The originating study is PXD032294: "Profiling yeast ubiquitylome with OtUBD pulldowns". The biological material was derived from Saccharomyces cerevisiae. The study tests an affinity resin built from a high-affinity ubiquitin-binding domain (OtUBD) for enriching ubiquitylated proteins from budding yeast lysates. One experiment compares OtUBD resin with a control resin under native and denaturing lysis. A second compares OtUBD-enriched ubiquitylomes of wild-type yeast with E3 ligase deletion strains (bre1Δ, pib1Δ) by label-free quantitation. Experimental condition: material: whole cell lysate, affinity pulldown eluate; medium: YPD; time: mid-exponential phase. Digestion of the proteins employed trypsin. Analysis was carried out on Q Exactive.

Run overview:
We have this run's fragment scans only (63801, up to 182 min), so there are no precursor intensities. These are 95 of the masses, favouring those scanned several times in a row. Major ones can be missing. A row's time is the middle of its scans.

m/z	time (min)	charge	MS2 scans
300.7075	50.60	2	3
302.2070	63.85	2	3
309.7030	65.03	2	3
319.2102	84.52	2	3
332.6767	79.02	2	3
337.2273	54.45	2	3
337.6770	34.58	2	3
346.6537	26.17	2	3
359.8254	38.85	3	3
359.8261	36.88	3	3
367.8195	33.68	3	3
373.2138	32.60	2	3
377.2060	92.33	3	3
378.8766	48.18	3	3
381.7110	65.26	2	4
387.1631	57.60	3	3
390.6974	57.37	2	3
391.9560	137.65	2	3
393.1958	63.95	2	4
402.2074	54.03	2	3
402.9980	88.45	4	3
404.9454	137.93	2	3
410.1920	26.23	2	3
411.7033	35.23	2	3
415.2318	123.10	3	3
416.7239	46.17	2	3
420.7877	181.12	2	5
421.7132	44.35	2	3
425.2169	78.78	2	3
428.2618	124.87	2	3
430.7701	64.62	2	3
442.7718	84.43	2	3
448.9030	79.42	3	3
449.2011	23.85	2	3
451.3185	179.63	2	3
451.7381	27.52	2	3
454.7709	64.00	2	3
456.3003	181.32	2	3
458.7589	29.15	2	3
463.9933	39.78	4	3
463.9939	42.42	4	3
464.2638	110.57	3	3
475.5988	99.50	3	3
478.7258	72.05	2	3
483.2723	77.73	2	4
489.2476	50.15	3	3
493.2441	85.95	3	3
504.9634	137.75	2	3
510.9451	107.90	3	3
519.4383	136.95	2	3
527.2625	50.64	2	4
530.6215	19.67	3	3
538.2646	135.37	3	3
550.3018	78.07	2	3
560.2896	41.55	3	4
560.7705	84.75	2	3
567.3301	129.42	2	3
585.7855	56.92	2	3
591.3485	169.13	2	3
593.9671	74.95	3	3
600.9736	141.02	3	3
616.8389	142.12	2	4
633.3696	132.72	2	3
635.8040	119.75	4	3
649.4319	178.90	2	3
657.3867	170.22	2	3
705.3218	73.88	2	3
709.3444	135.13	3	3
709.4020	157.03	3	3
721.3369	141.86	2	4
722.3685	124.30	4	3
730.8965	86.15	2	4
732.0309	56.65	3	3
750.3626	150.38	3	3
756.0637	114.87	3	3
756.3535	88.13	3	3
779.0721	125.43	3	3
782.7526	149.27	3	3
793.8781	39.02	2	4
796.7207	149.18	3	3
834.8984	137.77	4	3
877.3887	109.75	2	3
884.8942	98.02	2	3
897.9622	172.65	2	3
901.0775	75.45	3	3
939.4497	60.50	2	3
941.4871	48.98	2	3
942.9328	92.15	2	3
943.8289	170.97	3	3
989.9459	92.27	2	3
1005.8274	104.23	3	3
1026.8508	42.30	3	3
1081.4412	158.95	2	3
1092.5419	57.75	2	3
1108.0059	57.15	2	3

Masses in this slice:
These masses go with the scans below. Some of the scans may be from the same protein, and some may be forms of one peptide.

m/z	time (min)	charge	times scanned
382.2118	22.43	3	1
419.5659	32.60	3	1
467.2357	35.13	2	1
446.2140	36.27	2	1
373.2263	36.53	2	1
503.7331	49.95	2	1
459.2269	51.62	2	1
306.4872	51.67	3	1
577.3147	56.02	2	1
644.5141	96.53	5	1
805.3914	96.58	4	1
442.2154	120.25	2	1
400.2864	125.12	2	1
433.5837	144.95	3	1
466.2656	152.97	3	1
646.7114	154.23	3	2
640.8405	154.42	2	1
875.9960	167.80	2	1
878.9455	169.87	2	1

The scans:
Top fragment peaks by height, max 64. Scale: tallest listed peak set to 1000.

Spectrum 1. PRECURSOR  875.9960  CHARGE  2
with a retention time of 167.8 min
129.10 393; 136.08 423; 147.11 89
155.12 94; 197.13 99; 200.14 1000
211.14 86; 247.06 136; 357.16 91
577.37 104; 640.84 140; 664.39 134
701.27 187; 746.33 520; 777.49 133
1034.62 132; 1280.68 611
Suggested sequence: TLQKNQNFISFVLAK [90%]
From: Protein PLM2 (PLM2, Q04383)
Peak identities:
129.10 393 [y1-H2O]; 136.08 423 [unknown]; 147.11 89 [y1]
155.12 94 [unknown]; 197.13 99 [b2-H2O]; 200.14 1000 [y2-H2O]
211.14 86 [unknown]; 247.06 136 [unknown]; 357.16 91 [unknown]
577.37 104 [y5]; 640.84 140 [y11(2+)]; 664.39 134 [y6]
701.27 187 [unknown]; 746.33 520 [unknown]; 777.49 133 [y7]
1034.62 132 [unknown]; 1280.68 611 [y11]

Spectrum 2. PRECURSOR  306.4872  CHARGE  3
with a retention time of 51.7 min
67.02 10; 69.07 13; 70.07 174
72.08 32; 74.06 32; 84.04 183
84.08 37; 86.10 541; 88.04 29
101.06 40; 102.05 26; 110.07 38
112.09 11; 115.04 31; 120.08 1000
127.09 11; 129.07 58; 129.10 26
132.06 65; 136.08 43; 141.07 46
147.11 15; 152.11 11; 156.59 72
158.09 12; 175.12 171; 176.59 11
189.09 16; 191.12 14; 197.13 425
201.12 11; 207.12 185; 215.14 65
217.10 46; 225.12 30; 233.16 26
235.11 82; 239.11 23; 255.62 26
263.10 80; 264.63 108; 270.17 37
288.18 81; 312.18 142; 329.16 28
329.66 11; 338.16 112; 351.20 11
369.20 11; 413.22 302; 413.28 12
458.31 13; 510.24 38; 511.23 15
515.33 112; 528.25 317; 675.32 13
Suggested sequence: ELFDTHR [99%]
From: Putative proline--tRNA ligase YHR020W (YHR020W, P38708)
Peak identities:
67.02 10 [unknown]; 69.07 13 [unknown]; 70.07 174 [unknown]
72.08 32 [unknown]; 74.06 32 [immonium T]; 84.04 183 [immonium E-H2O]
84.08 37 [unknown]; 86.10 541 [immonium L/I]; 88.04 29 [immonium D]
101.06 40 [unknown]; 102.05 26 [a1]; 110.07 38 [immonium H]
112.09 11 [immonium R-NH3]; 115.04 31 [unknown]; 120.08 1000 [immonium F]
127.09 11 [unknown]; 129.07 58 [unknown]; 129.10 26 [unknown]
132.06 65 [unknown]; 136.08 43 [unknown]; 141.07 46 [unknown]
147.11 15 [unknown]; 152.11 11 [unknown]; 156.59 72 [y2(2+)]
158.09 12 [y1-NH3]; 175.12 171 [y1]; 176.59 11 [unknown]
189.09 16 [unknown]; 191.12 14 [unknown]; 197.13 425 [unknown]
201.12 11 [unknown]; 207.12 185 [y3(2+)]; 215.14 65 [a2]
217.10 46 [unknown]; 225.12 30 [b2-H2O]; 233.16 26 [unknown]
235.11 82 [FD-CO internal]; 239.11 23 [TH internal]; 255.62 26 [y4-H2O(2+)]
263.10 80 [FD internal]; 264.63 108 [y4(2+)]; 270.17 37 [unknown]
288.18 81 [unknown]; 312.18 142 [y2]; 329.16 28 [y5-H2O(2+)]
329.66 11 [unknown]; 338.16 112 [y5(2+)]; 351.20 11 [unknown]
369.20 11 [unknown]; 413.22 302 [y3]; 413.28 12 [unknown]
458.31 13 [unknown]; 510.24 38 [y4-H2O]; 511.23 15 [y4-NH3]
515.33 112 [unknown]; 528.25 317 [y4]; 675.32 13 [y5]

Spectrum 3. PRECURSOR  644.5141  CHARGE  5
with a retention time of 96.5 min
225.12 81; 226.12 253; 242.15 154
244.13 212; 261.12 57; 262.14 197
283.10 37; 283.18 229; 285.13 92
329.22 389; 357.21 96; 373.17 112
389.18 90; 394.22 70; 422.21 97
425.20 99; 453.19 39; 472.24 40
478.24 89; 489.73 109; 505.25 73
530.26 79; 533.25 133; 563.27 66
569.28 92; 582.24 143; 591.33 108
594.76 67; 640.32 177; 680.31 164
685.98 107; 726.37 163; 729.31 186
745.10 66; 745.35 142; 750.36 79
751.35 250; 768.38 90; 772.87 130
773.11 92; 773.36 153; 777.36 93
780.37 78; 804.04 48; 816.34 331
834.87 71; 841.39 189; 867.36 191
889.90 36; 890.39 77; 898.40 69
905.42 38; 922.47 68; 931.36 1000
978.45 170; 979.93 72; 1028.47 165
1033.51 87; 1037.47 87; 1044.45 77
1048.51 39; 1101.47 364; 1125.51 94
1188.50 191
Suggested sequence: IQGNLHFAPGKPYQNAYGHFHDTSLYDK [90%]
From: ER-derived vesicles protein ERV46 (ERV46, P39727)
Peak identities:
225.12 81 [b2-NH3]; 226.12 253 [APG internal]; 242.15 154 [b2]
244.13 212 [y2-H2O]; 261.12 57 [unknown]; 262.14 197 [y2]
283.10 37 [unknown]; 283.18 229 [PGK internal]; 285.13 92 [unknown]
329.22 389 [unknown]; 357.21 96 [unknown]; 373.17 112 [unknown]
389.18 90 [PYQ internal]; 394.22 70 [unknown]; 422.21 97 [GNLH internal]
425.20 99 [y3]; 453.19 39 [unknown]; 472.24 40 [unknown]
478.24 89 [unknown]; 489.73 109 [y8(2+)]; 505.25 73 [unknown]
530.26 79 [unknown]; 533.25 133 [unknown]; 563.27 66 [y9(2+)]
569.28 92 [unknown]; 582.24 143 [unknown]; 591.33 108 [unknown]
594.76 67 [unknown]; 640.32 177 [unknown]; 680.31 164 [unknown]
685.98 107 [y17(3+)]; 726.37 163 [y6]; 729.31 186 [unknown]
745.10 66 [unknown]; 745.35 142 [unknown]; 750.36 79 [unknown]
751.35 250 [unknown]; 768.38 90 [unknown]; 772.87 130 [unknown]
773.11 92 [unknown]; 773.36 153 [unknown]; 777.36 93 [y13(2+)]
780.37 78 [unknown]; 804.04 48 [unknown]; 816.34 331 [unknown]
834.87 71 [unknown]; 841.39 189 [y7]; 867.36 191 [unknown]
889.90 36 [y15-NH3(2+)]; 890.39 77 [unknown]; 898.40 69 [y15(2+)]
905.42 38 [unknown]; 922.47 68 [unknown]; 931.36 1000 [unknown]
978.45 170 [y8]; 979.93 72 [y16(2+)]; 1028.47 165 [y17(2+)]
1033.51 87 [unknown]; 1037.47 87 [unknown]; 1044.45 77 [unknown]
1048.51 39 [unknown]; 1101.47 364 [unknown]; 1125.51 94 [y9]
1188.50 191 [unknown]

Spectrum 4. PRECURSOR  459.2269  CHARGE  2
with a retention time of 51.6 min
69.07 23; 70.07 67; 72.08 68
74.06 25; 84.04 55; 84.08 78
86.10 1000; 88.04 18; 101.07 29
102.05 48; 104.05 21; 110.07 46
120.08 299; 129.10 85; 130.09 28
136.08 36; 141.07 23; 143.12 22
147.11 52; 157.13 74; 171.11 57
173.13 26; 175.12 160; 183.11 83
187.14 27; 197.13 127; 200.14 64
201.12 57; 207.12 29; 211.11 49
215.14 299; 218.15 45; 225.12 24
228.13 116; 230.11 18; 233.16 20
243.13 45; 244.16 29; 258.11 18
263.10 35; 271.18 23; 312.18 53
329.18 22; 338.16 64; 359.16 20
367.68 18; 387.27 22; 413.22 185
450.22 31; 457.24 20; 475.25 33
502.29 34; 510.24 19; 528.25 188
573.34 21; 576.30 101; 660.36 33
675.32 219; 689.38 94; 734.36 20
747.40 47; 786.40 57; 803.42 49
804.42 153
Same neutral mass as scan 2, at another charge and at about the same time. Recurring here: that scan's y1, y2, y3, y4, y5 and y5(2+).
Suggested sequence: ELFDTHR [98%]
From: Putative proline--tRNA ligase YHR020W (YHR020W, P38708)
Peak identities:
69.07 23 [unknown]; 70.07 67 [unknown]; 72.08 68 [unknown]
74.06 25 [immonium T]; 84.04 55 [immonium E-H2O]; 84.08 78 [unknown]
86.10 1000 [immonium L/I]; 88.04 18 [immonium D]; 101.07 29 [unknown]
102.05 48 [a1]; 104.05 21 [unknown]; 110.07 46 [immonium H]
120.08 299 [immonium F]; 129.10 85 [unknown]; 130.09 28 [unknown]
136.08 36 [unknown]; 141.07 23 [unknown]; 143.12 22 [unknown]
147.11 52 [unknown]; 157.13 74 [unknown]; 171.11 57 [unknown]
173.13 26 [unknown]; 175.12 160 [y1]; 183.11 83 [unknown]
187.14 27 [unknown]; 197.13 127 [unknown]; 200.14 64 [unknown]
201.12 57 [unknown]; 207.12 29 [unknown]; 211.11 49 [unknown]
215.14 299 [a2]; 218.15 45 [unknown]; 225.12 24 [b2-H2O]
228.13 116 [unknown]; 230.11 18 [unknown]; 233.16 20 [unknown]
243.13 45 [b2]; 244.16 29 [unknown]; 258.11 18 [unknown]
263.10 35 [FD internal]; 271.18 23 [unknown]; 312.18 53 [y2]
329.18 22 [unknown]; 338.16 64 [y5(2+)]; 359.16 20 [unknown]
367.68 18 [unknown]; 387.27 22 [unknown]; 413.22 185 [y3]
450.22 31 [parent-H2O(2+)]; 457.24 20 [unknown]; 475.25 33 [unknown]
502.29 34 [unknown]; 510.24 19 [y4-H2O]; 528.25 188 [y4]
573.34 21 [unknown]; 576.30 101 [unknown]; 660.36 33 [unknown]
675.32 219 [y5]; 689.38 94 [unknown]; 734.36 20 [unknown]
747.40 47 [unknown]; 786.40 57 [unknown]; 803.42 49 [unknown]
804.42 153 [unknown]

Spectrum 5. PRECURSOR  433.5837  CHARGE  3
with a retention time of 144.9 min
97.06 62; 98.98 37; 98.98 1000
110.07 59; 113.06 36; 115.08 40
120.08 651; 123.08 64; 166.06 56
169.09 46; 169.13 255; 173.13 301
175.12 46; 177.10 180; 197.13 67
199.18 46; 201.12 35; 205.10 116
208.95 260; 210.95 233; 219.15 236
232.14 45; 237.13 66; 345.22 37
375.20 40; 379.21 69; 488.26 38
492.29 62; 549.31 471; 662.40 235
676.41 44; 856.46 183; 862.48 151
Suggested sequence: SIVHWFQILR [90%]
From: Sterol esterase TGL1 (TGL1, P34163)
Peak identities:
97.06 62 [unknown]; 98.98 37 [unknown]; 98.98 1000 [unknown]
110.07 59 [immonium H]; 113.06 36 [unknown]; 115.08 40 [unknown]
120.08 651 [immonium F]; 123.08 64 [unknown]; 166.06 56 [unknown]
169.09 46 [unknown]; 169.13 255 [unknown]; 173.13 301 [a2]
175.12 46 [y1]; 177.10 180 [unknown]; 197.13 67 [unknown]
199.18 46 [unknown]; 201.12 35 [b2]; 205.10 116 [unknown]
208.95 260 [unknown]; 210.95 233 [unknown]; 219.15 236 [unknown]
232.14 45 [unknown]; 237.13 66 [unknown]; 345.22 37 [unknown]
375.20 40 [unknown]; 379.21 69 [unknown]; 488.26 38 [unknown]
492.29 62 [unknown]; 549.31 471 [unknown]; 662.40 235 [unknown]
676.41 44 [y5]; 856.46 183 [unknown]; 862.48 151 [y6]

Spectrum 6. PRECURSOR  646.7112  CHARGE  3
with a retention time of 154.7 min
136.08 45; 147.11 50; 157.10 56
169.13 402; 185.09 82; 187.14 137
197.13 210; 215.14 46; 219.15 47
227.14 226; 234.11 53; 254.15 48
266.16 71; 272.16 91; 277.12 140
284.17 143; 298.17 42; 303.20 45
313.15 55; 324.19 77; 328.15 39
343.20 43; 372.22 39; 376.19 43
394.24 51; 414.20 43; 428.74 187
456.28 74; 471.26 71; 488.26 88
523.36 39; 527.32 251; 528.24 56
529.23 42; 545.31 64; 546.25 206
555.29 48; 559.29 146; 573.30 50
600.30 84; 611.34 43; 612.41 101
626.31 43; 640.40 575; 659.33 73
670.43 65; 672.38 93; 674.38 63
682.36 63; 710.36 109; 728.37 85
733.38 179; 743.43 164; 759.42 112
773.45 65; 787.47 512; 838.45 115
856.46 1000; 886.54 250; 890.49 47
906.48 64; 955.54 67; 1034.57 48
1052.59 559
Suggested sequence: TVEGVKELIDEILAALPK [60%]; alternatively something unlisted [40%]
From: Immunoglobulin G-binding protein G (spg, P06654, Streptococcus sp.), a common contaminant, if the peptide is right
Peak identities:
136.08 45 [unknown]; 147.11 50 [y1]; 157.10 56 [unknown]
169.13 402 [unknown]; 185.09 82 [unknown]; 187.14 137 [unknown]
197.13 210 [unknown]; 215.14 46 [unknown]; 219.15 47 [unknown]
227.14 226 [y2-NH3]; 234.11 53 [unknown]; 254.15 48 [unknown]
266.16 71 [unknown]; 272.16 91 [unknown]; 277.12 140 [unknown]
284.17 143 [unknown]; 298.17 42 [unknown]; 303.20 45 [unknown]
313.15 55 [unknown]; 324.19 77 [unknown]; 328.15 39 [unknown]
343.20 43 [unknown]; 372.22 39 [unknown]; 376.19 43 [unknown]
394.24 51 [unknown]; 414.20 43 [unknown]; 428.74 187 [b8(2+)]
456.28 74 [unknown]; 471.26 71 [unknown]; 488.26 88 [unknown]
523.36 39 [unknown]; 527.32 251 [unknown]; 528.24 56 [unknown]
529.23 42 [unknown]; 545.31 64 [unknown]; 546.25 206 [unknown]
555.29 48 [unknown]; 559.29 146 [unknown]; 573.30 50 [unknown]
600.30 84 [unknown]; 611.34 43 [unknown]; 612.41 101 [y6]
626.31 43 [unknown]; 640.40 575 [unknown]; 659.33 73 [unknown]
670.43 65 [unknown]; 672.38 93 [unknown]; 674.38 63 [unknown]
682.36 63 [unknown]; 710.36 109 [unknown]; 728.37 85 [unknown]
733.38 179 [unknown]; 743.43 164 [unknown]; 759.42 112 [unknown]
773.45 65 [unknown]; 787.47 512 [unknown]; 838.45 115 [b8-H2O]
856.46 1000 [b8]; 886.54 250 [unknown]; 890.49 47 [unknown]
906.48 64 [unknown]; 955.54 67 [unknown]; 1034.57 48 [unknown]
1052.59 559 [unknown]

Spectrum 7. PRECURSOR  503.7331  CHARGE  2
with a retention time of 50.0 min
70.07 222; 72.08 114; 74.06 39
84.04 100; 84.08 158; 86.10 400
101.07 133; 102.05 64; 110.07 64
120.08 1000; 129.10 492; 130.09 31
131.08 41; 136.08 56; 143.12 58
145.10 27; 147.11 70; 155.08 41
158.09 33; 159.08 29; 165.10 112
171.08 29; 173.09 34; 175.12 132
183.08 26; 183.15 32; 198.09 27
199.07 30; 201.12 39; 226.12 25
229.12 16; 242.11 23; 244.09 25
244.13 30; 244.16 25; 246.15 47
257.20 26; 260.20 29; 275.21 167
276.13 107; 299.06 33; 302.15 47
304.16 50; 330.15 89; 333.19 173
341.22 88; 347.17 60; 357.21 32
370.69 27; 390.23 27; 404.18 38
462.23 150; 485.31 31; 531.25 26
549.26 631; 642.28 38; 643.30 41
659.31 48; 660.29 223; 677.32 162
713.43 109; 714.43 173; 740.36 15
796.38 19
Suggested sequence: [Gln->pyro-Glu]-QAFQSESAR [99%]
From: Putative proline--tRNA ligase YHR020W (YHR020W, P38708)
Peak identities:
70.07 222 [unknown]; 72.08 114 [unknown]; 74.06 39 [unknown]
84.04 100 [a1]; 84.08 158 [unknown]; 86.10 400 [unknown]
101.07 133 [immonium Q]; 102.05 64 [immonium E]; 110.07 64 [unknown]
120.08 1000 [immonium F]; 129.10 492 [unknown]; 130.09 31 [unknown]
131.08 41 [SA-CO internal]; 136.08 56 [unknown]; 143.12 58 [unknown]
145.10 27 [unknown]; 147.11 70 [unknown]; 155.08 41 [a2]
158.09 33 [y1-NH3]; 159.08 29 [SA internal]; 165.10 112 [unknown]
171.08 29 [unknown]; 173.09 34 [unknown]; 175.12 132 [y1]
183.08 26 [b2]; 183.15 32 [unknown]; 198.09 27 [unknown]
199.07 30 [unknown]; 201.12 39 [unknown]; 226.12 25 [unknown]
229.12 16 [unknown]; 242.11 23 [unknown]; 244.09 25 [unknown]
244.13 30 [unknown]; 244.16 25 [unknown]; 246.15 47 [y2]
257.20 26 [unknown]; 260.20 29 [unknown]; 275.21 167 [unknown]
276.13 107 [FQ internal]; 299.06 33 [unknown]; 302.15 47 [a3]
304.16 50 [unknown]; 330.15 89 [unknown]; 333.19 173 [y3]
341.22 88 [unknown]; 347.17 60 [AFQ internal]; 357.21 32 [unknown]
370.69 27 [unknown]; 390.23 27 [unknown]; 404.18 38 [y7-NH3(2+)]
462.23 150 [y4]; 485.31 31 [unknown]; 531.25 26 [y5-H2O]
549.26 631 [y5]; 642.28 38 [unknown]; 643.30 41 [unknown]
659.31 48 [y6-H2O]; 660.29 223 [y6-NH3]; 677.32 162 [y6]
713.43 109 [unknown]; 714.43 173 [unknown]; 740.36 15 [unknown]
796.38 19 [unknown]

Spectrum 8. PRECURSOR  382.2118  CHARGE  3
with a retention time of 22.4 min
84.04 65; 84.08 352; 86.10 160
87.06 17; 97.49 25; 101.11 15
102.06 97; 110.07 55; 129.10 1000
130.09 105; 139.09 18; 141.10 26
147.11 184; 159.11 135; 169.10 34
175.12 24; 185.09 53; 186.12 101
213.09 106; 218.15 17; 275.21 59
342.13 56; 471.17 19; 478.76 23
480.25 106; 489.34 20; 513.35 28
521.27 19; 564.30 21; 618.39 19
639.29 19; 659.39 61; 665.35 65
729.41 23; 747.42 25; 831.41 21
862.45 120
Suggested sequence: GKPDEETLKK [99%]
From: tRNA-aminoacylation cofactor ARC1 (ARC1, P46672)
Peak identities:
84.04 65 [immonium E-H2O]; 84.08 352 [immonium K-NH3]; 86.10 160 [immonium L/I]
87.06 17 [unknown]; 97.49 25 [unknown]; 101.11 15 [immonium K]
102.06 97 [immonium E]; 110.07 55 [unknown]; 129.10 1000 [y1-H2O]
130.09 105 [y1-NH3]; 139.09 18 [unknown]; 141.10 26 [unknown]
147.11 184 [y1]; 159.11 135 [unknown]; 169.10 34 [b2-NH3]
175.12 24 [unknown]; 185.09 53 [unknown]; 186.12 101 [b2]
213.09 106 [unknown]; 218.15 17 [unknown]; 275.21 59 [y2]
342.13 56 [PDE internal]; 471.17 19 [PDEE internal]; 478.76 23 [unknown]
480.25 106 [y8(2+)]; 489.34 20 [y4]; 513.35 28 [unknown]
521.27 19 [unknown]; 564.30 21 [unknown]; 618.39 19 [unknown]
639.29 19 [unknown]; 659.39 61 [unknown]; 665.35 65 [unknown]
729.41 23 [y6-H2O]; 747.42 25 [y6]; 831.41 21 [unknown]
862.45 120 [y7]

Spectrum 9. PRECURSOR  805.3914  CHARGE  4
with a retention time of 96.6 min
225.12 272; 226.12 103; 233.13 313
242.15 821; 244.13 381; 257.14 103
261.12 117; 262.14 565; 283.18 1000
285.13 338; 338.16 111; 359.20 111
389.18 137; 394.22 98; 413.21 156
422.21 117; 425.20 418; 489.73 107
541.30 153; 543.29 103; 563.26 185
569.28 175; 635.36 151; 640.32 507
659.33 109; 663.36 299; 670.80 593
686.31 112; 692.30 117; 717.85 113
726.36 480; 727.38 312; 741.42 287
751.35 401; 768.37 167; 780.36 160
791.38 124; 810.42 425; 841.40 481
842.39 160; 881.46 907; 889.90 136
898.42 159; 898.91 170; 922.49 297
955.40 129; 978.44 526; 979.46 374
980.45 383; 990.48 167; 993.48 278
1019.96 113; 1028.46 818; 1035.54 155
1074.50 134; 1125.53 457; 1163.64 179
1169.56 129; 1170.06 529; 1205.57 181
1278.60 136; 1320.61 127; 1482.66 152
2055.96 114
Same neutral mass as scan 3, at another charge and at about the same time. The peaks in common include scan 3's y6, y7, y8, y8(2+), y9, y9(2+), y15(2+) and y17(2+).
Suggested sequence: IQGNLHFAPGKPYQNAYGHFHDTSLYDK [99%]
From: ER-derived vesicles protein ERV46 (ERV46, P39727)
Peak identities:
225.12 272 [b2-NH3]; 226.12 103 [APG internal]; 233.13 313 [PY-CO internal]
242.15 821 [b2]; 244.13 381 [y2-H2O]; 257.14 103 [HF-CO internal]
261.12 117 [PY internal]; 262.14 565 [y2]; 283.18 1000 [PGK internal]
285.13 338 [HF internal]; 338.16 111 [unknown]; 359.20 111 [unknown]
389.18 137 [PYQ internal]; 394.22 98 [unknown]; 413.21 156 [b4]
422.21 117 [unknown]; 425.20 418 [y3]; 489.73 107 [y8(2+)]
541.30 153 [unknown]; 543.29 103 [PGKPY internal]; 563.26 185 [y9(2+)]
569.28 175 [unknown]; 635.36 151 [a6]; 640.32 507 [unknown]
659.33 109 [unknown]; 663.36 299 [b6]; 670.80 593 [unknown]
686.31 112 [unknown]; 692.30 117 [unknown]; 717.85 113 [unknown]
726.36 480 [y6]; 727.38 312 [unknown]; 741.42 287 [unknown]
751.35 401 [unknown]; 768.37 167 [unknown]; 780.36 160 [unknown]
791.38 124 [unknown]; 810.42 425 [b7]; 841.40 481 [y7]
842.39 160 [unknown]; 881.46 907 [b8]; 889.90 136 [y15-NH3(2+)]
898.42 159 [y15(2+)]; 898.91 170 [unknown]; 922.49 297 [unknown]
955.40 129 [unknown]; 978.44 526 [y8]; 979.46 374 [unknown]
980.45 383 [unknown]; 990.48 167 [unknown]; 993.48 278 [unknown]
1019.96 113 [y17-NH3(2+)]; 1028.46 818 [y17(2+)]; 1035.54 155 [b10]
1074.50 134 [unknown]; 1125.53 457 [y9]; 1163.64 179 [b11]
1169.56 129 [y20(2+)]; 1170.06 529 [unknown]; 1205.57 181 [unknown]
1278.60 136 [y22(2+)]; 1320.61 127 [unknown]; 1482.66 152 [y12]
2055.96 114 [unknown]

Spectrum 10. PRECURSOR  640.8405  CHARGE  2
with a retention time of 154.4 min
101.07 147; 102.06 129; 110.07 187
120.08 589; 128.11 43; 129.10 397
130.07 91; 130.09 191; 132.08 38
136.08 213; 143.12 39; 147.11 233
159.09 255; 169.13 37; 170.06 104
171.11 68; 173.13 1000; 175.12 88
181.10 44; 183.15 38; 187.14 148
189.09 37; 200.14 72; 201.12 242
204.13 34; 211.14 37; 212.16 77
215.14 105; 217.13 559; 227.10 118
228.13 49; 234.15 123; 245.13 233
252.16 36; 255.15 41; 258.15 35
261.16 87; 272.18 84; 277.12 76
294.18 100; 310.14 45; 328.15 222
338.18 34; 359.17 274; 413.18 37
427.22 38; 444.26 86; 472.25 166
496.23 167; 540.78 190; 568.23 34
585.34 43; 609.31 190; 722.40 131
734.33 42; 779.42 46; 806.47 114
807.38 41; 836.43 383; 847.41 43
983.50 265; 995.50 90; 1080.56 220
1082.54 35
Suggested sequence: TVPFNIIC[Methylthio]LSK [99%]
From: N-acetylglucosaminyl-phosphatidylinositol de-N-acetylase (GPI12, P23797)
Peak identities:
101.07 147 [unknown]; 102.06 129 [unknown]; 110.07 187 [unknown]
120.08 589 [immonium F]; 128.11 43 [unknown]; 129.10 397 [y1-H2O]
130.07 91 [unknown]; 130.09 191 [y1-NH3]; 132.08 38 [unknown]
136.08 213 [unknown]; 143.12 39 [unknown]; 147.11 233 [y1]
159.09 255 [unknown]; 169.13 37 [unknown]; 170.06 104 [unknown]
171.11 68 [unknown]; 173.13 1000 [a2]; 175.12 88 [unknown]
181.10 44 [unknown]; 183.15 38 [unknown]; 187.14 148 [unknown]
189.09 37 [unknown]; 200.14 72 [NI-CO internal]; 201.12 242 [b2]
204.13 34 [unknown]; 211.14 37 [unknown]; 212.16 77 [unknown]
215.14 105 [unknown]; 217.13 559 [PF-CO internal]; 227.10 118 [unknown]
228.13 49 [NI internal]; 234.15 123 [y2]; 245.13 233 [PF internal]
252.16 36 [unknown]; 255.15 41 [unknown]; 258.15 35 [unknown]
261.16 87 [unknown]; 272.18 84 [unknown]; 277.12 76 [unknown]
294.18 100 [unknown]; 310.14 45 [unknown]; 328.15 222 [unknown]
338.18 34 [unknown]; 359.17 274 [PFN internal]; 413.18 37 [unknown]
427.22 38 [unknown]; 444.26 86 [unknown]; 472.25 166 [PFNI internal]
496.23 167 [y4]; 540.78 190 [y9(2+)]; 568.23 34 [unknown]
585.34 43 [PFNII internal]; 609.31 190 [y5]; 722.40 131 [y6]
734.33 42 [unknown]; 779.42 46 [unknown]; 806.47 114 [unknown]
807.38 41 [unknown]; 836.43 383 [y7]; 847.41 43 [unknown]
983.50 265 [y8]; 995.50 90 [unknown]; 1080.56 220 [y9]
1082.54 35 [unknown]

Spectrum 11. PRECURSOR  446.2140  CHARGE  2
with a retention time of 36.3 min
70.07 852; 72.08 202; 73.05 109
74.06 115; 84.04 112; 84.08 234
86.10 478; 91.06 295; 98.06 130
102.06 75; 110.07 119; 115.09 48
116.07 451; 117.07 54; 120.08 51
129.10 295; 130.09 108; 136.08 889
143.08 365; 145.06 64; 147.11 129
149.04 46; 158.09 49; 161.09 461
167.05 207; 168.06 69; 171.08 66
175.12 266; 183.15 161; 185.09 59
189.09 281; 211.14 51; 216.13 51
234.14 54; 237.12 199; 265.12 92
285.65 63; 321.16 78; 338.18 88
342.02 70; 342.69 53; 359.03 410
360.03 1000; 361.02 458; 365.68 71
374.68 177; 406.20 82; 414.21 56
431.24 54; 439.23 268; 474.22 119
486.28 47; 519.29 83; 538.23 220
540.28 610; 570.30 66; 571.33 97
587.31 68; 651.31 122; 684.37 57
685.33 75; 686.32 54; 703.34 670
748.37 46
Suggested sequence: STYTTYR [99%]
From: tRNA-aminoacylation cofactor ARC1 (ARC1, P46672)
Peak identities:
70.07 852 [unknown]; 72.08 202 [unknown]; 73.05 109 [unknown]
74.06 115 [immonium T]; 84.04 112 [unknown]; 84.08 234 [unknown]
86.10 478 [unknown]; 91.06 295 [unknown]; 98.06 130 [unknown]
102.06 75 [unknown]; 110.07 119 [unknown]; 115.09 48 [unknown]
116.07 451 [unknown]; 117.07 54 [unknown]; 120.08 51 [unknown]
129.10 295 [unknown]; 130.09 108 [unknown]; 136.08 889 [immonium Y]
143.08 365 [unknown]; 145.06 64 [unknown]; 147.11 129 [unknown]
149.04 46 [unknown]; 158.09 49 [y1-NH3]; 161.09 461 [a2]
167.05 207 [unknown]; 168.06 69 [unknown]; 171.08 66 [b2-H2O]
175.12 266 [y1]; 183.15 161 [unknown]; 185.09 59 [unknown]
189.09 281 [b2]; 211.14 51 [unknown]; 216.13 51 [unknown]
234.14 54 [unknown]; 237.12 199 [unknown]; 265.12 92 [unknown]
285.65 63 [unknown]; 321.16 78 [y2-NH3]; 338.18 88 [y2]
342.02 70 [unknown]; 342.69 53 [unknown]; 359.03 410 [unknown]
360.03 1000 [unknown]; 361.02 458 [unknown]; 365.68 71 [unknown]
374.68 177 [unknown]; 406.20 82 [unknown]; 414.21 56 [unknown]
431.24 54 [unknown]; 439.23 268 [y3]; 474.22 119 [unknown]
486.28 47 [unknown]; 519.29 83 [unknown]; 538.23 220 [unknown]
540.28 610 [y4]; 570.30 66 [unknown]; 571.33 97 [unknown]
587.31 68 [unknown]; 651.31 122 [unknown]; 684.37 57 [unknown]
685.33 75 [y5-H2O]; 686.32 54 [unknown]; 703.34 670 [y5]
748.37 46 [unknown]

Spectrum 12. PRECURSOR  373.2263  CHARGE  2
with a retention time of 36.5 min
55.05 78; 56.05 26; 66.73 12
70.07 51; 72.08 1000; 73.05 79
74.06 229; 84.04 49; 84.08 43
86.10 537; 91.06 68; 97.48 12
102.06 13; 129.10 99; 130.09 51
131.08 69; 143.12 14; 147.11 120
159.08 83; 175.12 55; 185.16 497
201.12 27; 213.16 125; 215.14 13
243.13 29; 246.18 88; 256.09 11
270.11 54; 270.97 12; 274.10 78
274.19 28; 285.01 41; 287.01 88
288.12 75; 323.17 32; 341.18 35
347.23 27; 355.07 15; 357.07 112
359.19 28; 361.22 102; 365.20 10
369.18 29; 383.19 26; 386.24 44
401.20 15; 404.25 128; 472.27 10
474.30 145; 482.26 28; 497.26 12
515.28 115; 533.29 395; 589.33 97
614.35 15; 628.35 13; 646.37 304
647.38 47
Suggested sequence: VLEGTVK [99%]
From: Pyrroline-5-carboxylate reductase (PRO3, P32263)
Peak identities:
55.05 78 [unknown]; 56.05 26 [unknown]; 66.73 12 [unknown]
70.07 51 [unknown]; 72.08 1000 [immonium V]; 73.05 79 [unknown]
74.06 229 [immonium T]; 84.04 49 [immonium E-H2O]; 84.08 43 [immonium K-NH3]
86.10 537 [immonium L/I]; 91.06 68 [unknown]; 97.48 12 [unknown]
102.06 13 [immonium E]; 129.10 99 [y1-H2O]; 130.09 51 [y1-NH3]
131.08 69 [unknown]; 143.12 14 [unknown]; 147.11 120 [y1]
159.08 83 [unknown]; 175.12 55 [unknown]; 185.16 497 [a2]
201.12 27 [TV internal]; 213.16 125 [b2]; 215.14 13 [LE-CO internal]
243.13 29 [LE internal]; 246.18 88 [y2]; 256.09 11 [unknown]
270.11 54 [EGT-H2O internal]; 270.97 12 [unknown]; 274.10 78 [unknown]
274.19 28 [unknown]; 285.01 41 [unknown]; 287.01 88 [unknown]
288.12 75 [EGT internal]; 323.17 32 [unknown]; 341.18 35 [unknown]
347.23 27 [y3]; 355.07 15 [unknown]; 357.07 112 [unknown]
359.19 28 [unknown]; 361.22 102 [unknown]; 365.20 10 [unknown]
369.18 29 [unknown]; 383.19 26 [unknown]; 386.24 44 [y4-H2O]
401.20 15 [LEGT internal]; 404.25 128 [y4]; 472.27 10 [unknown]
474.30 145 [unknown]; 482.26 28 [b5-H2O]; 497.26 12 [unknown]
515.28 115 [y5-H2O]; 533.29 395 [y5]; 589.33 97 [unknown]
614.35 15 [unknown]; 628.35 13 [unknown]; 646.37 304 [unknown]
647.38 47 [unknown]
Another precursor seems to contribute: TGDLSVR/2 at m/z 374.20, with b2 159.08, y1 175.12, b3 274.10, y2 274.19, y3 361.22, y4 474.30, y5 589.33

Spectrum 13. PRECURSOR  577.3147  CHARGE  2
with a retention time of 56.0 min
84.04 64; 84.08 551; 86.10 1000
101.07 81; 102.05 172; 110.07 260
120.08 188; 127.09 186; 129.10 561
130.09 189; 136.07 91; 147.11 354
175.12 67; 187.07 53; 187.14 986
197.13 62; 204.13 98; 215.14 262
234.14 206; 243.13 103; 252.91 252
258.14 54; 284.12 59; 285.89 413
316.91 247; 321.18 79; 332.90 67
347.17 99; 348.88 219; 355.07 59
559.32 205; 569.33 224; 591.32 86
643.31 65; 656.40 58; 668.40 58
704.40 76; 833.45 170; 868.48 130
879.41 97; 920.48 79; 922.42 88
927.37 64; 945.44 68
Suggested sequence: RLSAYLESSK [99%]
From: Sterol esterase TGL1 (TGL1, P34163)
Peak identities:
84.04 64 [immonium E-H2O]; 84.08 551 [immonium K-NH3]; 86.10 1000 [immonium L/I]
101.07 81 [unknown]; 102.05 172 [immonium E]; 110.07 260 [unknown]
120.08 188 [unknown]; 127.09 186 [unknown]; 129.10 561 [y1-H2O]
130.09 189 [y1-NH3]; 136.07 91 [immonium Y]; 147.11 354 [y1]
175.12 67 [unknown]; 187.07 53 [unknown]; 187.14 986 [unknown]
197.13 62 [unknown]; 204.13 98 [unknown]; 215.14 262 [unknown]
234.14 206 [y2]; 243.13 103 [unknown]; 252.91 252 [unknown]
258.14 54 [unknown]; 284.12 59 [unknown]; 285.89 413 [unknown]
316.91 247 [unknown]; 321.18 79 [y3]; 332.90 67 [unknown]
347.17 99 [unknown]; 348.88 219 [unknown]; 355.07 59 [unknown]
559.32 205 [unknown]; 569.33 224 [unknown]; 591.32 86 [b5]
643.31 65 [unknown]; 656.40 58 [unknown]; 668.40 58 [unknown]
704.40 76 [b6]; 833.45 170 [b7]; 868.48 130 [unknown]
879.41 97 [unknown]; 920.48 79 [b8]; 922.42 88 [unknown]
927.37 64 [unknown]; 945.44 68 [unknown]

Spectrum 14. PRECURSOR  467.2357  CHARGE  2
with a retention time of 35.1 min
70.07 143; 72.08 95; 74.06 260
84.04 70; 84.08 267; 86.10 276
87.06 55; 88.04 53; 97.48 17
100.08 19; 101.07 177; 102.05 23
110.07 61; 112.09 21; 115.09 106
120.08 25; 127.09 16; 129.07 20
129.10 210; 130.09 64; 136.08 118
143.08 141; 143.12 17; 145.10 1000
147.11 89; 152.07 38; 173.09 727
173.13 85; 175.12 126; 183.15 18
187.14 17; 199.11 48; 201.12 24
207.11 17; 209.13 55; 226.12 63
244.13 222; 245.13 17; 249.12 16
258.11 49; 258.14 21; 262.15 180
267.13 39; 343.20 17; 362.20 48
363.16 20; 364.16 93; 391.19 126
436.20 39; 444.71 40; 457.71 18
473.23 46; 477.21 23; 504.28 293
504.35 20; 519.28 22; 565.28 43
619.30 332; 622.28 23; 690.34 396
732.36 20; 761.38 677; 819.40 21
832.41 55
Suggested sequence: TAAADIESR [99%]
From: Probable quinone oxidoreductase (ZTA1, P38230)
Peak identities:
70.07 143 [unknown]; 72.08 95 [unknown]; 74.06 260 [a1]
84.04 70 [immonium E-H2O]; 84.08 267 [unknown]; 86.10 276 [immonium L/I]
87.06 55 [unknown]; 88.04 53 [immonium D]; 97.48 17 [unknown]
100.08 19 [unknown]; 101.07 177 [unknown]; 102.05 23 [immonium E]
110.07 61 [unknown]; 112.09 21 [immonium R-NH3]; 115.09 106 [AA-CO internal]
120.08 25 [unknown]; 127.09 16 [unknown]; 129.07 20 [unknown]
129.10 210 [unknown]; 130.09 64 [unknown]; 136.08 118 [unknown]
143.08 141 [AA internal]; 143.12 17 [unknown]; 145.10 1000 [a2]
147.11 89 [unknown]; 152.07 38 [unknown]; 173.09 727 [b2]
173.13 85 [unknown]; 175.12 126 [y1]; 183.15 18 [unknown]
187.14 17 [unknown]; 199.11 48 [unknown]; 201.12 24 [unknown]
207.11 17 [unknown]; 209.13 55 [unknown]; 226.12 63 [b3-H2O]
244.13 222 [b3]; 245.13 17 [unknown]; 249.12 16 [unknown]
258.11 49 [AAD internal]; 258.14 21 [unknown]; 262.15 180 [y2]
267.13 39 [unknown]; 343.20 17 [unknown]; 362.20 48 [unknown]
363.16 20 [unknown]; 364.16 93 [unknown]; 391.19 126 [y3]
436.20 39 [unknown]; 444.71 40 [unknown]; 457.71 18 [unknown]
473.23 46 [unknown]; 477.21 23 [unknown]; 504.28 293 [y4]
504.35 20 [unknown]; 519.28 22 [unknown]; 565.28 43 [unknown]
619.30 332 [y5]; 622.28 23 [unknown]; 690.34 396 [y6]
732.36 20 [unknown]; 761.38 677 [y7]; 819.40 21 [unknown]
832.41 55 [y8]

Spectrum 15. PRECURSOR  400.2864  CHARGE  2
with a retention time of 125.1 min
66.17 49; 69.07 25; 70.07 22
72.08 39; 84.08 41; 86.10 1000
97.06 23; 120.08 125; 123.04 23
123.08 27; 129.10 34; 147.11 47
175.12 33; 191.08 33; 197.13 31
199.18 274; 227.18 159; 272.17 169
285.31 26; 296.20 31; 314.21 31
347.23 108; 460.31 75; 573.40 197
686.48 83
Suggested sequence: ILLLSLK [90%]; alternatively ILLISLK [5%]
Mass alone cannot separate the I and L versions.
From: DNA repair protein RAD5 (RAD5, P32849) (or a close relative)
Peak identities (top candidate):
66.17 49 [unknown]; 69.07 25 [unknown]; 70.07 22 [unknown]
72.08 39 [unknown]; 84.08 41 [immonium K-NH3]; 86.10 1000 [immonium L/I]
97.06 23 [unknown]; 120.08 125 [unknown]; 123.04 23 [unknown]
123.08 27 [unknown]; 129.10 34 [y1-H2O]; 147.11 47 [y1]
175.12 33 [unknown]; 191.08 33 [unknown]; 197.13 31 [unknown]
199.18 274 [a2]; 227.18 159 [b2]; 272.17 169 [unknown]
285.31 26 [unknown]; 296.20 31 [LLS-H2O internal]; 314.21 31 [LLS internal]
347.23 108 [y3]; 460.31 75 [y4]; 573.40 197 [y5]
686.48 83 [y6]

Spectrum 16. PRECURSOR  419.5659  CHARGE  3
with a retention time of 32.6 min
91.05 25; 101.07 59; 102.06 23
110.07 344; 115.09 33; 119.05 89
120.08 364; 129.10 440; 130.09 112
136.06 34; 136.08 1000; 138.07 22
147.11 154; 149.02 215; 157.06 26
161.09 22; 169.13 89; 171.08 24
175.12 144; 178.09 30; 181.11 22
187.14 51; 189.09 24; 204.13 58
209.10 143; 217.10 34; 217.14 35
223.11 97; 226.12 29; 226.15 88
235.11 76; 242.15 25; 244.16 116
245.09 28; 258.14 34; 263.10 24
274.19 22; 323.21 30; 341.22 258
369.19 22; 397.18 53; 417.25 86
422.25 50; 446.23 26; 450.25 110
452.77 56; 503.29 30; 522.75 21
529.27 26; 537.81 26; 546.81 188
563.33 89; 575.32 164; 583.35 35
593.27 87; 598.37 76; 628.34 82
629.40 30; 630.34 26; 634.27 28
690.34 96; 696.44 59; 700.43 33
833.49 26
Suggested sequence: YSTAHLNKPPK isolated at M+1 [99%]
From: Sterol esterase TGL1 (TGL1, P34163)
Peak identities:
91.05 25 [unknown]; 101.07 59 [unknown]; 102.06 23 [unknown]
110.07 344 [immonium H]; 115.09 33 [unknown]; 119.05 89 [unknown]
120.08 364 [unknown]; 129.10 440 [y1-H2O]; 130.09 112 [y1-NH3]
136.06 34 [unknown]; 136.08 1000 [immonium Y]; 138.07 22 [unknown]
147.11 154 [y1]; 149.02 215 [unknown]; 157.06 26 [unknown]
161.09 22 [ST-CO internal]; 169.13 89 [unknown]; 171.08 24 [ST-H2O internal]
175.12 144 [unknown]; 178.09 30 [unknown]; 181.11 22 [AH-CO internal]
187.14 51 [unknown]; 189.09 24 [ST internal]; 204.13 58 [unknown]
209.10 143 [AH internal]; 217.10 34 [unknown]; 217.14 35 [unknown]
223.11 97 [a2]; 226.12 29 [unknown]; 226.15 88 [y2-H2O]
235.11 76 [unknown]; 242.15 25 [unknown]; 244.16 116 [y2]
245.09 28 [unknown]; 258.14 34 [unknown]; 263.10 24 [unknown]
274.19 22 [unknown]; 323.21 30 [y3-H2O]; 341.22 258 [y3]
369.19 22 [unknown]; 397.18 53 [STAH internal]; 417.25 86 [y7(2+)]
422.25 50 [unknown]; 446.23 26 [unknown]; 450.25 110 [unknown]
452.77 56 [y8(2+)]; 503.29 30 [y9(2+)]; 522.75 21 [unknown]
529.27 26 [unknown]; 537.81 26 [y10-H2O(2+)]; 546.81 188 [y10(2+)]
563.33 89 [unknown]; 575.32 164 [unknown]; 583.35 35 [y5]
593.27 87 [unknown]; 598.37 76 [unknown]; 628.34 82 [parent(2+)]
629.40 30 [unknown]; 630.34 26 [unknown]; 634.27 28 [unknown]
690.34 96 [unknown]; 696.44 59 [y6]; 700.43 33 [unknown]
833.49 26 [unknown]

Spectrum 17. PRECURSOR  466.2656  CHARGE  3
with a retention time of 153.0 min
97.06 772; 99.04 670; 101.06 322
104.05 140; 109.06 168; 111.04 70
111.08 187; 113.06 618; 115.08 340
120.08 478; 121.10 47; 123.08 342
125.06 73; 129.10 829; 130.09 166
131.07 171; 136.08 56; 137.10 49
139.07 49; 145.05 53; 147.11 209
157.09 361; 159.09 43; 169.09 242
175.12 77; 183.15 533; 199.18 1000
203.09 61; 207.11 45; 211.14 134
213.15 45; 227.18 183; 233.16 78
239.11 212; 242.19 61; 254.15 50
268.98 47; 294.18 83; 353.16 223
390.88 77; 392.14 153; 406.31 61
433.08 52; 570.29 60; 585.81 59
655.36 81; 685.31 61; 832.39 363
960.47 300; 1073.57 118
Suggested sequence: LIPLKFDEFFK [99%]
From: Uncharacterized protein SLP1 (SLP1, Q12232)
Peak identities:
97.06 772 [unknown]; 99.04 670 [unknown]; 101.06 322 [unknown]
104.05 140 [unknown]; 109.06 168 [unknown]; 111.04 70 [unknown]
111.08 187 [unknown]; 113.06 618 [unknown]; 115.08 340 [unknown]
120.08 478 [immonium F]; 121.10 47 [unknown]; 123.08 342 [unknown]
125.06 73 [unknown]; 129.10 829 [y1-H2O]; 130.09 166 [y1-NH3]
131.07 171 [unknown]; 136.08 56 [unknown]; 137.10 49 [unknown]
139.07 49 [unknown]; 145.05 53 [unknown]; 147.11 209 [y1]
157.09 361 [unknown]; 159.09 43 [unknown]; 169.09 242 [unknown]
175.12 77 [unknown]; 183.15 533 [unknown]; 199.18 1000 [a2]
203.09 61 [unknown]; 207.11 45 [unknown]; 211.14 134 [unknown]
213.15 45 [unknown]; 227.18 183 [b2]; 233.16 78 [unknown]
239.11 212 [unknown]; 242.19 61 [unknown]; 254.15 50 [unknown]
268.98 47 [unknown]; 294.18 83 [y2]; 353.16 223 [unknown]
390.88 77 [y9(3+)]; 392.14 153 [FDE internal]; 406.31 61 [unknown]
433.08 52 [unknown]; 570.29 60 [y4]; 585.81 59 [y9(2+)]
655.36 81 [unknown]; 685.31 61 [y5]; 832.39 363 [y6]
960.47 300 [y7]; 1073.57 118 [y8]

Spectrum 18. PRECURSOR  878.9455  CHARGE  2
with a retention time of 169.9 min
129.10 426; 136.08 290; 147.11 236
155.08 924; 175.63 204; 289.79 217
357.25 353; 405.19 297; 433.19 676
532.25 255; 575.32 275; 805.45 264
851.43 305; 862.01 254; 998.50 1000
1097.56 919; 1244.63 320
Suggested sequence: GGIPGMFVFFEMSPLK [90%]
From: ER-derived vesicles protein ERV46 (ERV46, P39727)
Peak identities:
129.10 426 [y1-H2O]; 136.08 290 [unknown]; 147.11 236 [y1]
155.08 924 [PG internal]; 175.63 204 [unknown]; 289.79 217 [unknown]
357.25 353 [y3]; 405.19 297 [unknown]; 433.19 676 [PGMF internal]
532.25 255 [PGMFV internal]; 575.32 275 [y5]; 805.45 264 [unknown]
851.43 305 [y7]; 862.01 254 [unknown]; 998.50 1000 [y8]
1097.56 919 [y9]; 1244.63 320 [y10]

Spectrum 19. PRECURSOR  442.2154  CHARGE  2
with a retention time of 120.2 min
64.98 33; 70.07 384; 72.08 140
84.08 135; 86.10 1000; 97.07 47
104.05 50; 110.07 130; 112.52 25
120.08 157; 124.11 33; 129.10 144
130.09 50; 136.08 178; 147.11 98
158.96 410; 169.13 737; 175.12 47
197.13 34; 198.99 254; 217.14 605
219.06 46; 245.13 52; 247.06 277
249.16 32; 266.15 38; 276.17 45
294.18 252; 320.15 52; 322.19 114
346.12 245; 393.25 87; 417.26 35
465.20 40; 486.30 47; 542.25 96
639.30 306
Suggested sequence: IMPC[Methylthio]VFK [99%]
From: Retrograde regulation protein 2 (RTG2, P32608)
Peak identities:
64.98 33 [unknown]; 70.07 384 [immonium P]; 72.08 140 [immonium V]
84.08 135 [immonium K-NH3]; 86.10 1000 [immonium L/I]; 97.07 47 [unknown]
104.05 50 [immonium M]; 110.07 130 [unknown]; 112.52 25 [unknown]
120.08 157 [immonium F]; 124.11 33 [unknown]; 129.10 144 [y1-H2O]
130.09 50 [y1-NH3]; 136.08 178 [unknown]; 147.11 98 [y1]
158.96 410 [unknown]; 169.13 737 [unknown]; 175.12 47 [unknown]
197.13 34 [unknown]; 198.99 254 [unknown]; 217.14 605 [a2]
219.06 46 [PC[Methylthio]-CO internal]; 245.13 52 [b2]; 247.06 277 [PC[Methylthio] internal]
249.16 32 [unknown]; 266.15 38 [unknown]; 276.17 45 [unknown]
294.18 252 [y2]; 320.15 52 [y5(2+)]; 322.19 114 [unknown]
346.12 245 [PC[Methylthio]V internal]; 393.25 87 [y3]; 417.26 35 [unknown]
465.20 40 [unknown]; 486.30 47 [unknown]; 542.25 96 [y4]
639.30 306 [y5]

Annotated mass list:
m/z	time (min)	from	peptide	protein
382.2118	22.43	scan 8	GKPDEETLKK	ARC1
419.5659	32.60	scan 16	YSTAHLNKPPK isolated at M+1	TGL1
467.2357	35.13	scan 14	TAAADIESR	ZTA1
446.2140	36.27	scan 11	STYTTYR	ARC1
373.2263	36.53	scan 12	VLEGTVK	PRO3
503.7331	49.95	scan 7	[Gln->pyro-Glu]-QAFQSESAR	YHR020W
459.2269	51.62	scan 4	ELFDTHR	YHR020W
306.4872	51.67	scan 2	ELFDTHR	YHR020W
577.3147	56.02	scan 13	RLSAYLESSK	TGL1
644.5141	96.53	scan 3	IQGNLHFAPGKPYQNAYGHFHDTSLYDK	ERV46
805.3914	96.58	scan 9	IQGNLHFAPGKPYQNAYGHFHDTSLYDK	ERV46
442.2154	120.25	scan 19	IMPC[Methylthio]VFK	RTG2
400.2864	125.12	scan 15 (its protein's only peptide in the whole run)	ILLLSLK	RAD5 (or a close relative) (rests on one peptide)
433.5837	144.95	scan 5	SIVHWFQILR	TGL1
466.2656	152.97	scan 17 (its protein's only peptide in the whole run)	LIPLKFDEFFK	SLP1 (rests on one peptide)
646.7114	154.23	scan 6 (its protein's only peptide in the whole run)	TVEGVKELIDEILAALPK (uncertain)	spg of Streptococcus sp., a contaminant, if the peptide is right (rests on one peptide)
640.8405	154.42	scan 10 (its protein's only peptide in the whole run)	TVPFNIIC[Methylthio]LSK	GPI12 (rests on one peptide)
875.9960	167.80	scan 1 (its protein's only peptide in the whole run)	TLQKNQNFISFVLAK	PLM2 (rests on one peptide)
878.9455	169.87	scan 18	GGIPGMFVFFEMSPLK	ERV46

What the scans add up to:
- Scans 2, 4 and 7: 2 peptides of Putative proline--tRNA ligase YHR020W (YHR020W, P38708). These scans cover residues 76-84 and 590-596 of its 688 residues.
- Scans 3, 9 and 18: 2 peptides of ER-derived vesicles protein ERV46 (ERV46, P39727). These scans cover residues 217-244 and 351-366 of its 415 residues.
- Scans 5, 13 and 16: 3 peptides of Sterol esterase TGL1 (TGL1, P34163). These scans cover residues 152-162, 316-325 and 519-528 of its 548 residues.
- Scans 8 and 11: 2 peptides of tRNA-aminoacylation cofactor ARC1 (ARC1, P46672). These scans cover residues 90-96 and 164-173 of its 376 residues.